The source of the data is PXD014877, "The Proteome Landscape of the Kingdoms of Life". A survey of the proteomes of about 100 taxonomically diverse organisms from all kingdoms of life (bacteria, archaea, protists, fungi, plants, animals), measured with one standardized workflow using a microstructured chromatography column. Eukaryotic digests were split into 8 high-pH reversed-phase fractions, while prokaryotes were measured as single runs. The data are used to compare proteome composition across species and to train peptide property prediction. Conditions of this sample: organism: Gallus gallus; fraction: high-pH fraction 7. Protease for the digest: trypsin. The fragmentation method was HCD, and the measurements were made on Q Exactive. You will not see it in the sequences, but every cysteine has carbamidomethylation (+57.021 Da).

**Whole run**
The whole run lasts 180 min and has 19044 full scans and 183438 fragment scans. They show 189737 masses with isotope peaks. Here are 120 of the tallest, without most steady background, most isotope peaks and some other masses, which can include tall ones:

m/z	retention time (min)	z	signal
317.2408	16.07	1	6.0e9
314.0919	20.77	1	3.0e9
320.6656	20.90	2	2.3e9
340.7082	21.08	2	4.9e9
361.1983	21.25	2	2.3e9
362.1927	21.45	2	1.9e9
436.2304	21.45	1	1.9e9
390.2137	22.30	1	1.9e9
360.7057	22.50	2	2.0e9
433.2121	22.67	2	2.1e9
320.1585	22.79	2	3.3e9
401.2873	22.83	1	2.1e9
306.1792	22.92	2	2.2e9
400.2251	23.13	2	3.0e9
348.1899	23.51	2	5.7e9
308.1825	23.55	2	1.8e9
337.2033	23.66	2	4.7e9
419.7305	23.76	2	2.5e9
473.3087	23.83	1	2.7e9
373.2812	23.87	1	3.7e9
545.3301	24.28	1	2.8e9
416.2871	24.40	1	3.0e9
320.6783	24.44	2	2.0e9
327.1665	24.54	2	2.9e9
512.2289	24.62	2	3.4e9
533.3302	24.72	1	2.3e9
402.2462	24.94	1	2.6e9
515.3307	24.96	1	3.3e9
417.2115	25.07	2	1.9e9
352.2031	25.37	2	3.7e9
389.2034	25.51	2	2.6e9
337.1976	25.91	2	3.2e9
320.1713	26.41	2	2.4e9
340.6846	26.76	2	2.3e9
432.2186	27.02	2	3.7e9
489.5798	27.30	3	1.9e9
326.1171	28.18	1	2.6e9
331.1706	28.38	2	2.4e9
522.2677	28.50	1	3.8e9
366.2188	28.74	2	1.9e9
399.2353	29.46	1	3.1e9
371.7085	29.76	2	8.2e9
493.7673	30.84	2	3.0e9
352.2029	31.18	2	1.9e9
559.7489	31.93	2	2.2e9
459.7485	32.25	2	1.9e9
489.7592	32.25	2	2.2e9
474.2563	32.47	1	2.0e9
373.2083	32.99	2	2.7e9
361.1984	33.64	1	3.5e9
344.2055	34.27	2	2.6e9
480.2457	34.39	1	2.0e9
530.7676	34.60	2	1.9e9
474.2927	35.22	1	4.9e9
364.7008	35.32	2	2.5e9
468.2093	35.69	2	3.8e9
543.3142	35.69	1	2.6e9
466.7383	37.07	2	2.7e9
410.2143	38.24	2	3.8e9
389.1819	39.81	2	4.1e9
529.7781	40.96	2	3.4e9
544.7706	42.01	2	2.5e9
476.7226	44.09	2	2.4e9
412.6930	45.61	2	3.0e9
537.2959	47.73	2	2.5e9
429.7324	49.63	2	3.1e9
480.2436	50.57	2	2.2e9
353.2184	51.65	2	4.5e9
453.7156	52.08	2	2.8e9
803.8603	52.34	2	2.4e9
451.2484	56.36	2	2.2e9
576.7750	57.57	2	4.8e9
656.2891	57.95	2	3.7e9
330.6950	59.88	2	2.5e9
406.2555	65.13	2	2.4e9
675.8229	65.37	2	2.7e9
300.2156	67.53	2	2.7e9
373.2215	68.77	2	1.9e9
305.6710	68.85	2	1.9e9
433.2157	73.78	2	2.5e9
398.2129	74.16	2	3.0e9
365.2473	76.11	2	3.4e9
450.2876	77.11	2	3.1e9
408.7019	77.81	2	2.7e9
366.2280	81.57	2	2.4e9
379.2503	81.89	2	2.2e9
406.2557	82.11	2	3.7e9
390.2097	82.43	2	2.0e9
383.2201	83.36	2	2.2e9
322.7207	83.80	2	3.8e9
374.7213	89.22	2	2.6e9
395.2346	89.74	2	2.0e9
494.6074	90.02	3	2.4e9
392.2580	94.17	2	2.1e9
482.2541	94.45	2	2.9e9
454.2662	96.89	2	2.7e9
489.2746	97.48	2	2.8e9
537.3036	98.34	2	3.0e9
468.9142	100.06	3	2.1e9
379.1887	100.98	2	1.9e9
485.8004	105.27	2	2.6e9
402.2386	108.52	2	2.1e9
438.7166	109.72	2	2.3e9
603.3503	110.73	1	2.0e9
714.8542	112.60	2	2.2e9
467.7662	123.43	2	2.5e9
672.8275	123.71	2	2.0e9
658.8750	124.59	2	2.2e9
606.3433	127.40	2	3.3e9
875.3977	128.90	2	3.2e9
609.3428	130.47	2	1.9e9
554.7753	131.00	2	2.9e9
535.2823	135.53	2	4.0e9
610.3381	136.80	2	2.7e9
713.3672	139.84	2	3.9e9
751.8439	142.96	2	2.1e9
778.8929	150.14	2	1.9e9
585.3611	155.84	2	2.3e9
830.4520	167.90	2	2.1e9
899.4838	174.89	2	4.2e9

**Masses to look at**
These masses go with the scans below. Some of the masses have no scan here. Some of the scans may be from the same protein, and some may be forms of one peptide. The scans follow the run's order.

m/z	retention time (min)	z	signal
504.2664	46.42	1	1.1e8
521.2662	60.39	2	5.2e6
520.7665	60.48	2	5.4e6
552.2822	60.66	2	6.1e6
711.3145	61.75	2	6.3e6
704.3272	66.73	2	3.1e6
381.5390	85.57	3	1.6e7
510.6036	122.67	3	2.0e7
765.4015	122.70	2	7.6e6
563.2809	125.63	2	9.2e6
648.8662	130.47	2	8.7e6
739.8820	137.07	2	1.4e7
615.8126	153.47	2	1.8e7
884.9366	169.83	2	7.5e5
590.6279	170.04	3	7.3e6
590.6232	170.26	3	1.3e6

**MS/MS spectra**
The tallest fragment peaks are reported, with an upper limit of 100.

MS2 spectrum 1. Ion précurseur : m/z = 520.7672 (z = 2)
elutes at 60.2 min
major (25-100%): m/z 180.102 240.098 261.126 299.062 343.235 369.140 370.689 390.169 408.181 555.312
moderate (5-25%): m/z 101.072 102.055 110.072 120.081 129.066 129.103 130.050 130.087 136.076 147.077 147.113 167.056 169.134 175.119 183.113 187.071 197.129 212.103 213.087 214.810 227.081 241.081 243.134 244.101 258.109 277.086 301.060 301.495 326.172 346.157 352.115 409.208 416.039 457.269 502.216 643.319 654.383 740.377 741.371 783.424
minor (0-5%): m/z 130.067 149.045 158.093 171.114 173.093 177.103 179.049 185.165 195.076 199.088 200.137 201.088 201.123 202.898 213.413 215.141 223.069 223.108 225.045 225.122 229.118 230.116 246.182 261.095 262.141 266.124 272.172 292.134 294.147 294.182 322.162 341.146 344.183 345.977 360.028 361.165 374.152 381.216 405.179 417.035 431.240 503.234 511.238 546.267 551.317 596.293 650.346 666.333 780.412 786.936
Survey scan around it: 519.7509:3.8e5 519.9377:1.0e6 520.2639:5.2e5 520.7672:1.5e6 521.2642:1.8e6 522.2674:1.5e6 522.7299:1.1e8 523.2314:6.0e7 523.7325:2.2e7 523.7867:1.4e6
Identified fragments: y1 +K = 147.113, y2 +V = 246.182, y3 +P = 343.235, y5 +PD = 555.312, y6 +V = 654.383, y7 +E = 783.424, b2 +EQ = 258.109, y1-H2O = 129.103, y1-NH3 = 130.087, b2-H2O = 240.098, b2-NH3 = 241.081, b3-H2O = 369.140, a1 = 102.055, a2 = 230.116, int(EVP) = 326.172, int(VPDP) = 409.208, immonium Q = 101.072
Match: EQEVPDPVK 90%

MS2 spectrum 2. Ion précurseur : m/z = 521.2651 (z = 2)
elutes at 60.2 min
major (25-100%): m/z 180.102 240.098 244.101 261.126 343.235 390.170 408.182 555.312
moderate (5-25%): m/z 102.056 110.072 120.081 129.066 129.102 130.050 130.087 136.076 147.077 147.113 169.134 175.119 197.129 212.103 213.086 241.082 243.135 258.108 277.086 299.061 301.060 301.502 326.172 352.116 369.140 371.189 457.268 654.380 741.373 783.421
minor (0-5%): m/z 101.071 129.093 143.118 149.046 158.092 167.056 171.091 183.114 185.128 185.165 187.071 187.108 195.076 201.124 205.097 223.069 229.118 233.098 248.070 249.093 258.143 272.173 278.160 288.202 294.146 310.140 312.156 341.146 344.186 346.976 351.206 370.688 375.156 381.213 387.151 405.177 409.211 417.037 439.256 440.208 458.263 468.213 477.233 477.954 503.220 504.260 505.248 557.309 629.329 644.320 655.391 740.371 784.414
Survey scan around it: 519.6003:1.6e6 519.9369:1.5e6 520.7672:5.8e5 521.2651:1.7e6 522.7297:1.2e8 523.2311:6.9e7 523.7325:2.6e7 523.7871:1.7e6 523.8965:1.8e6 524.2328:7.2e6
Identified fragments: y1 +K = 147.113, y3 +PV = 343.235, y4 +D = 458.263, y5 +P = 555.312, y5^2 = 278.160, y6 +V = 654.380, y7 +E = 783.421, b2 +EQ = 258.108, b3 +E = 387.151, y1-H2O = 129.102, y1-NH3 = 130.087, b2-H2O = 240.098, b2-NH3 = 241.082, b3-H2O = 369.140, b4-H2O = 468.213, a1 = 102.056, int(PDP) = 310.140, int(VPD) = 312.156, int(EVP) = 326.172, int(VPDP) = 409.211, immonium Q = 101.071
Match: EQEVPDPVK via the M+1 peak 90%

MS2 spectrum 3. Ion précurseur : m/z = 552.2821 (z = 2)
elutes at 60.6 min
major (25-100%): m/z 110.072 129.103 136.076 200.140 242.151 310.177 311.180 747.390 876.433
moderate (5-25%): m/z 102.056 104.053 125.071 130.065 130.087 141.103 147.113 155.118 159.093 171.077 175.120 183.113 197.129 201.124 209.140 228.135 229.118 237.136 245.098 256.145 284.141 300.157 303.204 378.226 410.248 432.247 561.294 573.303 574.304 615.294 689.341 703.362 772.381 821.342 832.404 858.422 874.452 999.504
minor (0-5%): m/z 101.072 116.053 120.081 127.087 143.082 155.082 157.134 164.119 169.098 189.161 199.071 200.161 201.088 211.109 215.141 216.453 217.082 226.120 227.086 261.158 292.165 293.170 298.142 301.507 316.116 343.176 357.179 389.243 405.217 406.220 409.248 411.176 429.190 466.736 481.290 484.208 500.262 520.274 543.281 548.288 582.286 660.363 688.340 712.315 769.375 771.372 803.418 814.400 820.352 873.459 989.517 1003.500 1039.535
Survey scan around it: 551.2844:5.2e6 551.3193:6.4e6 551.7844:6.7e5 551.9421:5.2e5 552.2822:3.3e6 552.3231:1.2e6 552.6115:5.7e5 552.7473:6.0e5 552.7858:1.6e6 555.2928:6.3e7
Identified fragments: y1 +K = 147.113, y3 +GV = 303.204, y4 +E = 432.247, y5 +E = 561.294, y6 +V = 660.363, y7 +S = 747.390, y8 +E = 876.433, y9 +I = 989.517, b2 +NI = 228.135, b3 +E = 357.179, b5 +SV = 543.281, y1-H2O = 129.103, y1-NH3 = 130.087, y8-H2O = 858.422, b2-NH3 = 211.109, a2 = 200.140, int(EEG) = 316.116, immonium E = 102.056
Match: NIESVEEGVK 99%

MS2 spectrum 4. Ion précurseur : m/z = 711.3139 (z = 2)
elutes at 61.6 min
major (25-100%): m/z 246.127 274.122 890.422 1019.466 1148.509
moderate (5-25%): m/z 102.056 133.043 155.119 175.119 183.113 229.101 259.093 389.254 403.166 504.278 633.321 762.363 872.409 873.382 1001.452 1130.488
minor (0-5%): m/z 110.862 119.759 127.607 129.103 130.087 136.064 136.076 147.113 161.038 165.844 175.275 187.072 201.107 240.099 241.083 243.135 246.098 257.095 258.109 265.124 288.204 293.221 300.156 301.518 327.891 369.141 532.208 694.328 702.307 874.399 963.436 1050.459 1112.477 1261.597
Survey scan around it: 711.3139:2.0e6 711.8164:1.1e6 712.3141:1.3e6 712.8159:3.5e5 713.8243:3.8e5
Identified fragments: y1 +R = 175.119, y2 +L = 288.204, y3 +T = 389.254, y4 +D = 504.278, y5 +E = 633.321, y6 +E = 762.363, y7 +Q = 890.422, y8 +E = 1019.466, y9 +E = 1148.509, y10 +L = 1261.597, b2 +CL = 274.122, b3 +E = 403.166, b4 +E = 532.208, y7-H2O = 872.409, y8-H2O = 1001.452, y9-H2O = 1130.488, a1 = 133.043, a2 = 246.127, prec-H2O^2 = 702.307, int(EQ-H2O) = 240.099, int(EE-H2O) = 241.083, int(LE) = 243.135, int(EQ) = 258.109, int(EE) = 259.093, immonium E = 102.056
Match: CLEEQEEDTLR 99%

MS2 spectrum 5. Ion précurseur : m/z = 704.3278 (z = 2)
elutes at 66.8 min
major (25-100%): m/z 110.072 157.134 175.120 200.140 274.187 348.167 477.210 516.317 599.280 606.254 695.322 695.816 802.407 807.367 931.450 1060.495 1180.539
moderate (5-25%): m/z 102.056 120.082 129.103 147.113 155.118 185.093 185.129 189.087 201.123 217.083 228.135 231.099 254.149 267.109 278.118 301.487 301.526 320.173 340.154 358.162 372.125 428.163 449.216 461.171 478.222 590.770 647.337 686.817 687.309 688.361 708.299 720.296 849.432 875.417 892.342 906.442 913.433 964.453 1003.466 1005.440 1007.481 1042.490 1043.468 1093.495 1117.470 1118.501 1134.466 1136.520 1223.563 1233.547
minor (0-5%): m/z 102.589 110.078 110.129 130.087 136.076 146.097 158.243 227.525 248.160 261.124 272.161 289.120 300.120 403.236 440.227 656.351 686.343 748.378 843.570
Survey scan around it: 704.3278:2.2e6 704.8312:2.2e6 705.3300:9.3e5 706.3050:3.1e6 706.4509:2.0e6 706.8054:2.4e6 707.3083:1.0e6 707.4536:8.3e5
Identified fragments: y1 +R = 175.120, y2 +V = 274.187, y3 +E = 403.236, y4 +L = 516.317, y6 +GD = 688.361, y7 +N = 802.407, y8 +E = 931.450, y9 +E = 1060.495, y10^2 +H = 599.280, b3 +(-17.03)-QVH = 348.167, b4 +E = 477.210, b5 +E = 606.254, b6 +N = 720.296, b8 +GD = 892.342, b9 +L = 1005.440, b10 +E = 1134.466, b11 +V = 1233.547, y8-H2O = 913.433, y9-H2O = 1042.490, y9-NH3 = 1043.468, y10-NH3 = 1180.539, y10-NH3^2 = 590.770, a3 = 320.173, a4 = 449.216, prec-H2O^2 = 695.322, prec-NH3^2 = 695.816, int(HE) = 267.109, int(DLE-H2O) = 340.154, int(DLE) = 358.162, immonium E = 102.056, immonium H = 110.072
Match: (-17.03)-QVHEENGDLEVR 99%

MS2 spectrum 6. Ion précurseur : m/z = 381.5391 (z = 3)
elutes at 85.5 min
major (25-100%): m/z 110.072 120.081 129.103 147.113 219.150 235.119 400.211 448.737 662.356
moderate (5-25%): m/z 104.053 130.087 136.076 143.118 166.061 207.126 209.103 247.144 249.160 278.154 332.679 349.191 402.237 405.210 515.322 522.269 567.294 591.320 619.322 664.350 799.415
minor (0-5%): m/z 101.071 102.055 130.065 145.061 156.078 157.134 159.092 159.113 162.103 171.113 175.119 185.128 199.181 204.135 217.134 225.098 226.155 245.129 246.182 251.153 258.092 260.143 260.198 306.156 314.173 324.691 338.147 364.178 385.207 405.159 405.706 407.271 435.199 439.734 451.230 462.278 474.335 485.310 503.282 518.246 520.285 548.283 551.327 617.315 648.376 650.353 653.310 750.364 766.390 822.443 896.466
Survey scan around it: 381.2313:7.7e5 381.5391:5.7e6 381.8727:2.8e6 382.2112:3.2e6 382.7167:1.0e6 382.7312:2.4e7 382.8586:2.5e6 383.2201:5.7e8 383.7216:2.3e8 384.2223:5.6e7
Identified fragments: y1 +K = 147.113, y2 +M = 278.154, y3 +A = 349.191, y4 +L = 462.278, y5 +E = 591.320, y6 +A = 662.356, y7 +H = 799.415, y7^2 = 400.211, y8 +P = 896.466, y8^2 = 448.737, y9^2 +F = 522.269, b2 +VF = 247.144, y1-H2O = 129.103, y1-NH3 = 130.087, y2-H2O = 260.143, y8-H2O^2 = 439.734, a2 = 219.150, int(LA-CO) = 157.134, int(LA) = 185.128, int(PH-CO) = 207.126, int(HA) = 209.103, int(FP-CO) = 217.134, int(PH) = 235.119, int(FP) = 245.129, int(PHA) = 306.156, int(AEL) = 314.173, int(HAE) = 338.147, int(AELA) = 385.207, int(PHAE) = 435.199, int(HAEL) = 451.230, int(PHAEL) = 548.283, int(PHAELA) = 619.322, immonium E = 102.055, immonium M = 104.053, immonium H = 110.072, immonium F = 120.081
Match: VFPHAELAMK 99%

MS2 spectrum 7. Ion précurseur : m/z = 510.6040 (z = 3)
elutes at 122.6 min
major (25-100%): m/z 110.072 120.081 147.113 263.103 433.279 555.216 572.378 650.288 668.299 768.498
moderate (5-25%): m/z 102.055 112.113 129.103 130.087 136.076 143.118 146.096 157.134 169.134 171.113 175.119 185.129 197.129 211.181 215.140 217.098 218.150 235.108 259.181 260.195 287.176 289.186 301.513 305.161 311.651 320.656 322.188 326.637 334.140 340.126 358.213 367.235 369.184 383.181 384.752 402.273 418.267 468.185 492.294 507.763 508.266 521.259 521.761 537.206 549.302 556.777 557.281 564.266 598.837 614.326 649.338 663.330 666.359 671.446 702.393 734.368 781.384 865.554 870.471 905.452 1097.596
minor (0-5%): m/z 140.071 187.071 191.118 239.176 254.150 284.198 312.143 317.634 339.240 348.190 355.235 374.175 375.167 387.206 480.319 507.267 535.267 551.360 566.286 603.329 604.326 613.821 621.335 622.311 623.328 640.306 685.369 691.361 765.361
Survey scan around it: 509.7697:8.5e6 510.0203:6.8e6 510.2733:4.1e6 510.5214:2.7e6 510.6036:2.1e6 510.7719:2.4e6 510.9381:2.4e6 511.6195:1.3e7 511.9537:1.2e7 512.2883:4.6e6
Identified fragments: y1 +K = 147.113, y2 +L = 260.195, y4 +SA = 418.267, y8 = 870.471, y11 +GGL = 1097.596, y11^2 = 549.302, y12^2 +V = 598.837, b2 +FD = 263.103, b3 +A = 334.140, b11^2 = 556.777, y1-H2O = 129.103, y1-NH3 = 130.087, a2 = 235.108, int(SDH) = 340.126, immonium H = 110.072, immonium F = 120.081
Match: FDAVGGLSDHISALK 99%

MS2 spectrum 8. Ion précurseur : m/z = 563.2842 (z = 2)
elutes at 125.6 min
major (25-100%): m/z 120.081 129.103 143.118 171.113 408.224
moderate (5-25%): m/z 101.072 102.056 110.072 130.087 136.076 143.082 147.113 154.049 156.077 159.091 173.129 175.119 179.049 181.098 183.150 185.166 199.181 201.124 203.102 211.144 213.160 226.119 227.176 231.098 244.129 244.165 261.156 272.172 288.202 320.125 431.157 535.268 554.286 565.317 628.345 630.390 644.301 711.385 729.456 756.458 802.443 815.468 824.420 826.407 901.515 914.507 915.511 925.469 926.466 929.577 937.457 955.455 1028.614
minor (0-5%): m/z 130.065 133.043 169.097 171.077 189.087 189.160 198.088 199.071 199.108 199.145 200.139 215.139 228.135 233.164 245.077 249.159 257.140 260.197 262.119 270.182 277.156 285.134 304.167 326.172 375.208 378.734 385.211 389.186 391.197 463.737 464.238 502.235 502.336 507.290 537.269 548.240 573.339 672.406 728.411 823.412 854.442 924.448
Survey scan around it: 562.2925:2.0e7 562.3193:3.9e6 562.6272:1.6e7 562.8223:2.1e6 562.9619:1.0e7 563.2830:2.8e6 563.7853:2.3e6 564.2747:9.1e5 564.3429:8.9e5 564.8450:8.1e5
Identified fragments: y1 +K = 147.113, y2 +N = 261.156, y3 +F = 408.224, y4 +V = 507.290, y6 +FG = 711.385, y7 +D = 826.407, y8 +E = 955.455, b2 +GL = 171.113, y1-H2O = 129.103, y1-NH3 = 130.087, y2-NH3 = 244.129, y3-NH3 = 391.197, a2 = 143.118, int(FGV) = 304.167, int(DFG) = 320.125, immonium E = 102.056, immonium F = 120.081
Match: GLEDFGVFNK 95%

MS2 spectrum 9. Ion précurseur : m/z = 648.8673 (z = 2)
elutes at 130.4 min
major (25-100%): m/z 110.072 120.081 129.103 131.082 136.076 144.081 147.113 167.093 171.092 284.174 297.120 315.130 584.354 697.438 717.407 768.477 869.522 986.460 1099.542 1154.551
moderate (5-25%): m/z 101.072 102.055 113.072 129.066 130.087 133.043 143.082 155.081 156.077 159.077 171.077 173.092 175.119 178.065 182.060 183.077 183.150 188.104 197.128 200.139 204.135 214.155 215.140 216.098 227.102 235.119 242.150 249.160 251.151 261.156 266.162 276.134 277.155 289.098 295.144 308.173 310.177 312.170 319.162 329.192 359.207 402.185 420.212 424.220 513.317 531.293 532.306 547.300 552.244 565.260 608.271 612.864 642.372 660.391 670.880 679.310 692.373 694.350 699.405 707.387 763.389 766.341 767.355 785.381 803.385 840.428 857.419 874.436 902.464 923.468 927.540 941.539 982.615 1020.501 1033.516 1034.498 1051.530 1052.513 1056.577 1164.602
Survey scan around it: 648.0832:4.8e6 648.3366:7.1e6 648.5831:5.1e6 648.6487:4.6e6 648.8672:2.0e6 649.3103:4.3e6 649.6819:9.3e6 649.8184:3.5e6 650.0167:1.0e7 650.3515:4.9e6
Identified fragments: y1 +R = 175.119, y3 +GP = 329.192, y5 +AI = 513.317, y6 +A = 584.354, y7 +L = 697.438, y8 +A = 768.477, y9 +T = 869.522, y10 +L = 982.615, b3 +EAN = 315.130, y3-NH3 = 312.170, b2-H2O = 183.077, b3-H2O = 297.120, a1 = 102.055, a2 = 173.092
Match: EANLTALAAIGPR 99%

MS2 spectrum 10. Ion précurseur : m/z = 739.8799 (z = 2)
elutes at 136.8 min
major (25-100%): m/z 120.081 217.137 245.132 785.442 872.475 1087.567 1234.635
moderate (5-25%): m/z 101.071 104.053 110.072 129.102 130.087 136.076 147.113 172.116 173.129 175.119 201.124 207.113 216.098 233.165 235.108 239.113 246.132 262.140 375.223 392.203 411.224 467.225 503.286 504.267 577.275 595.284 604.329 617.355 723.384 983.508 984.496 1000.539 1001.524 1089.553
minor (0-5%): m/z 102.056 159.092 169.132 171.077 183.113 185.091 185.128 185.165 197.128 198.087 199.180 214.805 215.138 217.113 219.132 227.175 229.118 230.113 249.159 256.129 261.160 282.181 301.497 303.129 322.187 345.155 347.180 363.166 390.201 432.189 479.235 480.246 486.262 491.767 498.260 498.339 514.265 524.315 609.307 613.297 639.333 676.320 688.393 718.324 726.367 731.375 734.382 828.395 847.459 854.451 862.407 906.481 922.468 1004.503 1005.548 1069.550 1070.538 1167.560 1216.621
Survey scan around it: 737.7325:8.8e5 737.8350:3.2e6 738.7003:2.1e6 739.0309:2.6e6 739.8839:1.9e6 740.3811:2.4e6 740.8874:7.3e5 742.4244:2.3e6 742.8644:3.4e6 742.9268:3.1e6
Identified fragments: y1 +K = 147.113, y2 +D = 262.140, y3 +L = 375.223, y4 +E = 504.267, y5 +L = 617.355, y6 +A = 688.393, y7 +P = 785.442, y8 +S = 872.475, y9 +Q = 1000.539, y10 +S = 1087.567, y11 +F = 1234.635, b2 +MI = 245.132, b3 +F = 392.203, b4 +S = 479.235, b8 = 862.407, y1-H2O = 129.102, y1-NH3 = 130.087, y4-H2O = 486.262, y8-H2O = 854.451, y9-NH3 = 983.508, y9-H2O^2 = 491.767, y10-H2O = 1069.550, y10-NH3 = 1070.538, y11-H2O = 1216.621, y11-NH3^2 = 609.307, b6-H2O = 676.320, a2 = 217.137, prec-NH3^2 = 731.375, int(SP) = 185.091, int(AL) = 185.128, int(SQ-H2O) = 198.087, int(LD-CO) = 201.124, int(FS-CO) = 207.113, int(SQ) = 216.098, int(LD) = 229.118, int(IF-CO) = 233.165, int(FS) = 235.108, int(SPA) = 256.129, int(IF) = 261.160, int(PAL) = 282.181, int(SQS) = 303.129, int(FSQ-H2O) = 345.155, int(FSQ) = 363.166, int(PALE) = 411.224, int(PALELD) = 639.333, immonium Q = 101.071, immonium E = 102.056, immonium M = 104.053, immonium F = 120.081
Match: MIFSQSPALELDK 99%

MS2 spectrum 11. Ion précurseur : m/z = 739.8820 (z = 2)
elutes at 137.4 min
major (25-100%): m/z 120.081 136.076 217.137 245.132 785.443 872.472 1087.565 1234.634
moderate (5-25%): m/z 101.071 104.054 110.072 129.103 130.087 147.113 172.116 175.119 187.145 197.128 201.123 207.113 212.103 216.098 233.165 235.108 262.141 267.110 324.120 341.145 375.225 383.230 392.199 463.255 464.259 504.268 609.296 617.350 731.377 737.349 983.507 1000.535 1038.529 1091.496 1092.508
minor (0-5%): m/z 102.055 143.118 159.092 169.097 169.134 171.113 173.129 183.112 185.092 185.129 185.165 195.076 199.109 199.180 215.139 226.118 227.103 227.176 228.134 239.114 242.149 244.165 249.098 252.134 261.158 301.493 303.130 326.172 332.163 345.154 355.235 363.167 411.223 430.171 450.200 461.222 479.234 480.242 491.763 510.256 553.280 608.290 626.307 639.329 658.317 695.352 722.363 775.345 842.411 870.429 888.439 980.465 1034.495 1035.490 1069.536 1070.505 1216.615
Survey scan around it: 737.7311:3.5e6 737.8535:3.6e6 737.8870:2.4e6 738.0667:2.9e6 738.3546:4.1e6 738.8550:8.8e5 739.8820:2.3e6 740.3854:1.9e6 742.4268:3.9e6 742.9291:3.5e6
Same precursor as scan 10. Shared peaks include scan 10's y3, y4, y5, y7, y8, y9, y10 and y11.
Identified fragments: y1 +K = 147.113, y2 +D = 262.141, y3 +L = 375.225, y4 +E = 504.268, y5 +L = 617.350, y7 +PA = 785.443, y8 +S = 872.472, y9 +Q = 1000.535, y10 +S = 1087.565, y11 +F = 1234.634, b2 +MI = 245.132, b3 +F = 392.199, b4 +S = 479.234, y1-H2O = 129.103, y1-NH3 = 130.087, y9-NH3 = 983.507, y9-H2O^2 = 491.763, y11-H2O = 1216.615, b4-H2O = 461.222, a2 = 217.137, prec-NH3^2 = 731.377, int(PA) = 169.097, int(SP) = 185.092, int(AL) = 185.129, int(FS-CO) = 207.113, int(SQ) = 216.098, int(IF-CO) = 233.165, int(FS) = 235.108, int(IF) = 261.158, int(SQS) = 303.130, int(FSQ-H2O) = 345.154, int(FSQ) = 363.167, int(PALE) = 411.223, int(FSQS) = 450.200, immonium Q = 101.071, immonium E = 102.055, immonium M = 104.054, immonium F = 120.081
Match: MIFSQSPALELDK 99%

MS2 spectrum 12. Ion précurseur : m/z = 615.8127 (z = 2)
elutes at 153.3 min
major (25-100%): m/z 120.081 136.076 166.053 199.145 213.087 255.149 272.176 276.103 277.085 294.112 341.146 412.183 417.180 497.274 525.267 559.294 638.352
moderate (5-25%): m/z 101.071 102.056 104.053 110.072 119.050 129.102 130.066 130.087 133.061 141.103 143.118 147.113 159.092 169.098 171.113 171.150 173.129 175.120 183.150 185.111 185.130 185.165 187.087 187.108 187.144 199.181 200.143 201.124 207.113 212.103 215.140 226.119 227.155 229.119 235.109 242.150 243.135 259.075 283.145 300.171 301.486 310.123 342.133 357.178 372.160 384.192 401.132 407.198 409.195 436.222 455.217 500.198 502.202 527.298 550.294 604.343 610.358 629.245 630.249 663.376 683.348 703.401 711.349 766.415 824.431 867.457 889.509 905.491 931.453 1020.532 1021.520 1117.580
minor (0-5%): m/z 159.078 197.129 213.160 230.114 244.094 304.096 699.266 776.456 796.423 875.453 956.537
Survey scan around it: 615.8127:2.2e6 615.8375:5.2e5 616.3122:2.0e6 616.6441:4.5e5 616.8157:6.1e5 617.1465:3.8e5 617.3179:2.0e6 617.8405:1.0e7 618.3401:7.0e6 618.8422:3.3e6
Identified fragments: no ion series assigned
Match: no peptide assigned

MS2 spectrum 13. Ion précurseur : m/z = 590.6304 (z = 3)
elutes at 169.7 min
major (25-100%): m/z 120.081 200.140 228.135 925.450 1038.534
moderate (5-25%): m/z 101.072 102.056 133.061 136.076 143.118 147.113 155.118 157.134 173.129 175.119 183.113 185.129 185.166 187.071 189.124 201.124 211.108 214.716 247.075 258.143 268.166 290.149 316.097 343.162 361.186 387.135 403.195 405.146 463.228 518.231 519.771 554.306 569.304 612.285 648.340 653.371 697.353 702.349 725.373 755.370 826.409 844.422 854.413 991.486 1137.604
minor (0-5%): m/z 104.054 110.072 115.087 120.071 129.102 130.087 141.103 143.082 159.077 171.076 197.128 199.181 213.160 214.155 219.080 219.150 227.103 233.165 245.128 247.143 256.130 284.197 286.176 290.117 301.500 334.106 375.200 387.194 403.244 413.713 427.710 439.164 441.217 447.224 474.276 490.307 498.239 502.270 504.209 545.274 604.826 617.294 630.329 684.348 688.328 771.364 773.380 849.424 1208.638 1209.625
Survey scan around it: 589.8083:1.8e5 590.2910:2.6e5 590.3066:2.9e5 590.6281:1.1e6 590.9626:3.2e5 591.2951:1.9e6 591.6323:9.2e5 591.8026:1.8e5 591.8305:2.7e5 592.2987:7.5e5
Identified fragments: y1 +R = 175.119, y2 +D = 290.149, y3 +A = 361.186, y4 +H = 498.239, y5 +N = 612.285, y6 +I = 725.373, y7 +E = 854.413, y7^2 = 427.710, y8 +A = 925.450, y8^2 = 463.228, y9 +L = 1038.534, y9^2 = 519.771, y10 +V = 1137.604, y10^2 = 569.304, y11 +A = 1208.638, y11^2 = 604.826, y12^2 +S = 648.340, b2 +NL = 228.135, b3 +D = 343.162, b8 = 844.422, b2-NH3 = 211.108, b8-H2O = 826.409, a2 = 200.140, int(LA-CO) = 157.134, int(SA) = 159.077, int(LA) = 185.129, int(VL-CO) = 185.166, int(AD) = 187.071, int(VL) = 213.160, int(MS) = 219.080, int(DM) = 247.075, int(SAV) = 258.143, int(AVL) = 284.197, int(MSA) = 290.117, int(DMS-H2O) = 316.097, int(DMS) = 334.106, int(DMSA) = 405.146, immonium E = 102.056, immonium M = 104.054, immonium H = 110.072
Match: NLDMSAVLAEINHADR via the M+1 peak 99%

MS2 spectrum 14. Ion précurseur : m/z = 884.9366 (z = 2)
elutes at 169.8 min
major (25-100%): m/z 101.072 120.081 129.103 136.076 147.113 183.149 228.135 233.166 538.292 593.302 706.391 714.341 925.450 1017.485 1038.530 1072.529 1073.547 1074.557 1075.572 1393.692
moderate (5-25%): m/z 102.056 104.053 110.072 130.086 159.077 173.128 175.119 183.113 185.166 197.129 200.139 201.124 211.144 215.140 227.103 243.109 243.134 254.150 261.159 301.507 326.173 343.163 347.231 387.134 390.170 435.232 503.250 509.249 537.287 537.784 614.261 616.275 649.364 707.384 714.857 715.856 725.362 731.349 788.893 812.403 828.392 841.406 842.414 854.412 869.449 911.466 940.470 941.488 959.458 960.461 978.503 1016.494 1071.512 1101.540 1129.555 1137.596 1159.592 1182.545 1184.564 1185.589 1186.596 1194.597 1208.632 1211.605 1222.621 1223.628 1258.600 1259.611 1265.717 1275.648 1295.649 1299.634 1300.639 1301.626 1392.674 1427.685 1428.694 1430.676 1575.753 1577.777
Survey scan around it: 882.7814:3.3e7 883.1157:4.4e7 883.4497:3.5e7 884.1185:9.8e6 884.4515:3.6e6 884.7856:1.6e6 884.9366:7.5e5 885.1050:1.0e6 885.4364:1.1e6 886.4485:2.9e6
Identified fragments: y1 +R = 175.119, y6 = 725.362, y7 +E = 854.412, y8 +A = 925.450, y9 +L = 1038.530, y10 +V = 1137.596, y11 +A = 1208.632, y12 +S = 1295.649, b2 +NL = 228.135, b3 +D = 343.163, b7 = 731.349, b6-H2O = 614.261, a2 = 200.139, immonium E = 102.056, immonium M = 104.053, immonium H = 110.072
Match: NLDMSAVLAEINHADR 90%

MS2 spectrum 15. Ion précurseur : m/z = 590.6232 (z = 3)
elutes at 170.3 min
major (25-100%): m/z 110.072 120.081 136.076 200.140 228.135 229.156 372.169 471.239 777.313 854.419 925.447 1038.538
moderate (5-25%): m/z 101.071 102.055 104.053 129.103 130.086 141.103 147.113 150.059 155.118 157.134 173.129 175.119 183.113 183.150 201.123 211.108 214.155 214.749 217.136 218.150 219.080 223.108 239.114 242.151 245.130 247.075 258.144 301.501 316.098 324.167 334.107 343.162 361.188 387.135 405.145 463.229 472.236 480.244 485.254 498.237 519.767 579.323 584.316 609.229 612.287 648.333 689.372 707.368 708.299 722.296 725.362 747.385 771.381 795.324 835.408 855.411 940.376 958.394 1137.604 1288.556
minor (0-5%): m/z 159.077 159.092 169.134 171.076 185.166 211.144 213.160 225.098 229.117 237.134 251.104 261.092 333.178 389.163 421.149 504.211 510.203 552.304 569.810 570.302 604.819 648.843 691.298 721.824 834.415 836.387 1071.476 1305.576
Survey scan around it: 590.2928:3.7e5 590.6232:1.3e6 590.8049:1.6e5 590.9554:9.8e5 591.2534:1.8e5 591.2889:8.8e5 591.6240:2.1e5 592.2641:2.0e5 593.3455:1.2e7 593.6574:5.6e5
Identified fragments: y1 +R = 175.119, y3 +AD = 361.188, y4 +H = 498.237, y5 +N = 612.287, y6 +I = 725.362, y7 +E = 854.419, y8 +A = 925.447, y8^2 = 463.229, y9 +L = 1038.538, y9^2 = 519.767, y10 +V = 1137.604, y11^2 +A = 604.819, y12^2 +S = 648.333, y14^2 +DM = 771.381, b2 +NL = 228.135, b3 +D = 343.162, y6-H2O = 707.368, y7-H2O = 836.387, b2-NH3 = 211.108, a2 = 200.140, int(SAV) = 258.144, int(DMS-H2O) = 316.098, int(DMS) = 334.107, int(DMSA) = 405.145, immonium E = 102.055, immonium M = 104.053, immonium H = 110.072
Match: NLDMSAVLAEINHADR via the M+1 peak 90%

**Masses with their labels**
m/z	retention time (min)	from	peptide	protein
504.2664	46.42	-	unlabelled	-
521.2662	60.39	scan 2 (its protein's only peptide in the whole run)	EQEVPDPVK via the M+1 peak	Amine oxidase domain-containing protein (A0A8V0XVS8) (rests on one peptide)
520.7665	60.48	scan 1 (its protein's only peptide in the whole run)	EQEVPDPVK	Amine oxidase domain-containing protein (A0A8V0XVS8) (rests on one peptide)
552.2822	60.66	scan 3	NIESVEEGVK	NRBP1
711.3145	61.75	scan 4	CLEEQEEDTLR	ATAD2
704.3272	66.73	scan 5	(-17.03)-QVHEENGDLEVR	ATAD2
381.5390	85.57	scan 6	VFPHAELAMK	ATAD2
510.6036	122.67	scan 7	FDAVGGLSDHISALK	ATAD2
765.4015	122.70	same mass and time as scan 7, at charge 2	FDAVGGLSDHISALK	ATAD2
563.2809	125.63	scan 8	GLEDFGVFNK	ATAD2
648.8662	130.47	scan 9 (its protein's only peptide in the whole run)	EANLTALAAIGPR	TAF4B (rests on one peptide)
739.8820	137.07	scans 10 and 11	MIFSQSPALELDK	NRBP1
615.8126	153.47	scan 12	unlabelled	-
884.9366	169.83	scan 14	NLDMSAVLAEINHADR	NRBP1
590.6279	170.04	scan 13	NLDMSAVLAEINHADR via the M+1 peak	NRBP1
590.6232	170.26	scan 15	NLDMSAVLAEINHADR via the M+1 peak	NRBP1

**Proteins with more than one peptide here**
- Scans 3, 10, 11, 13, 14 and 15: 3 peptides of Nuclear receptor-binding protein (NRBP1, A0A8V0XZM9). These scans cover residues 493-508, 513-525 and 583-592 of its 666 residues.
- Scans 4, 5, 6, 7 and 8: 5 peptides of ATPase family AAA domain-containing protein 2 (ATAD2, A0A8V0XR41). These scans cover residues 174-185, 226-235, 401-415, 699-708 and 950-960 of its 1370 residues.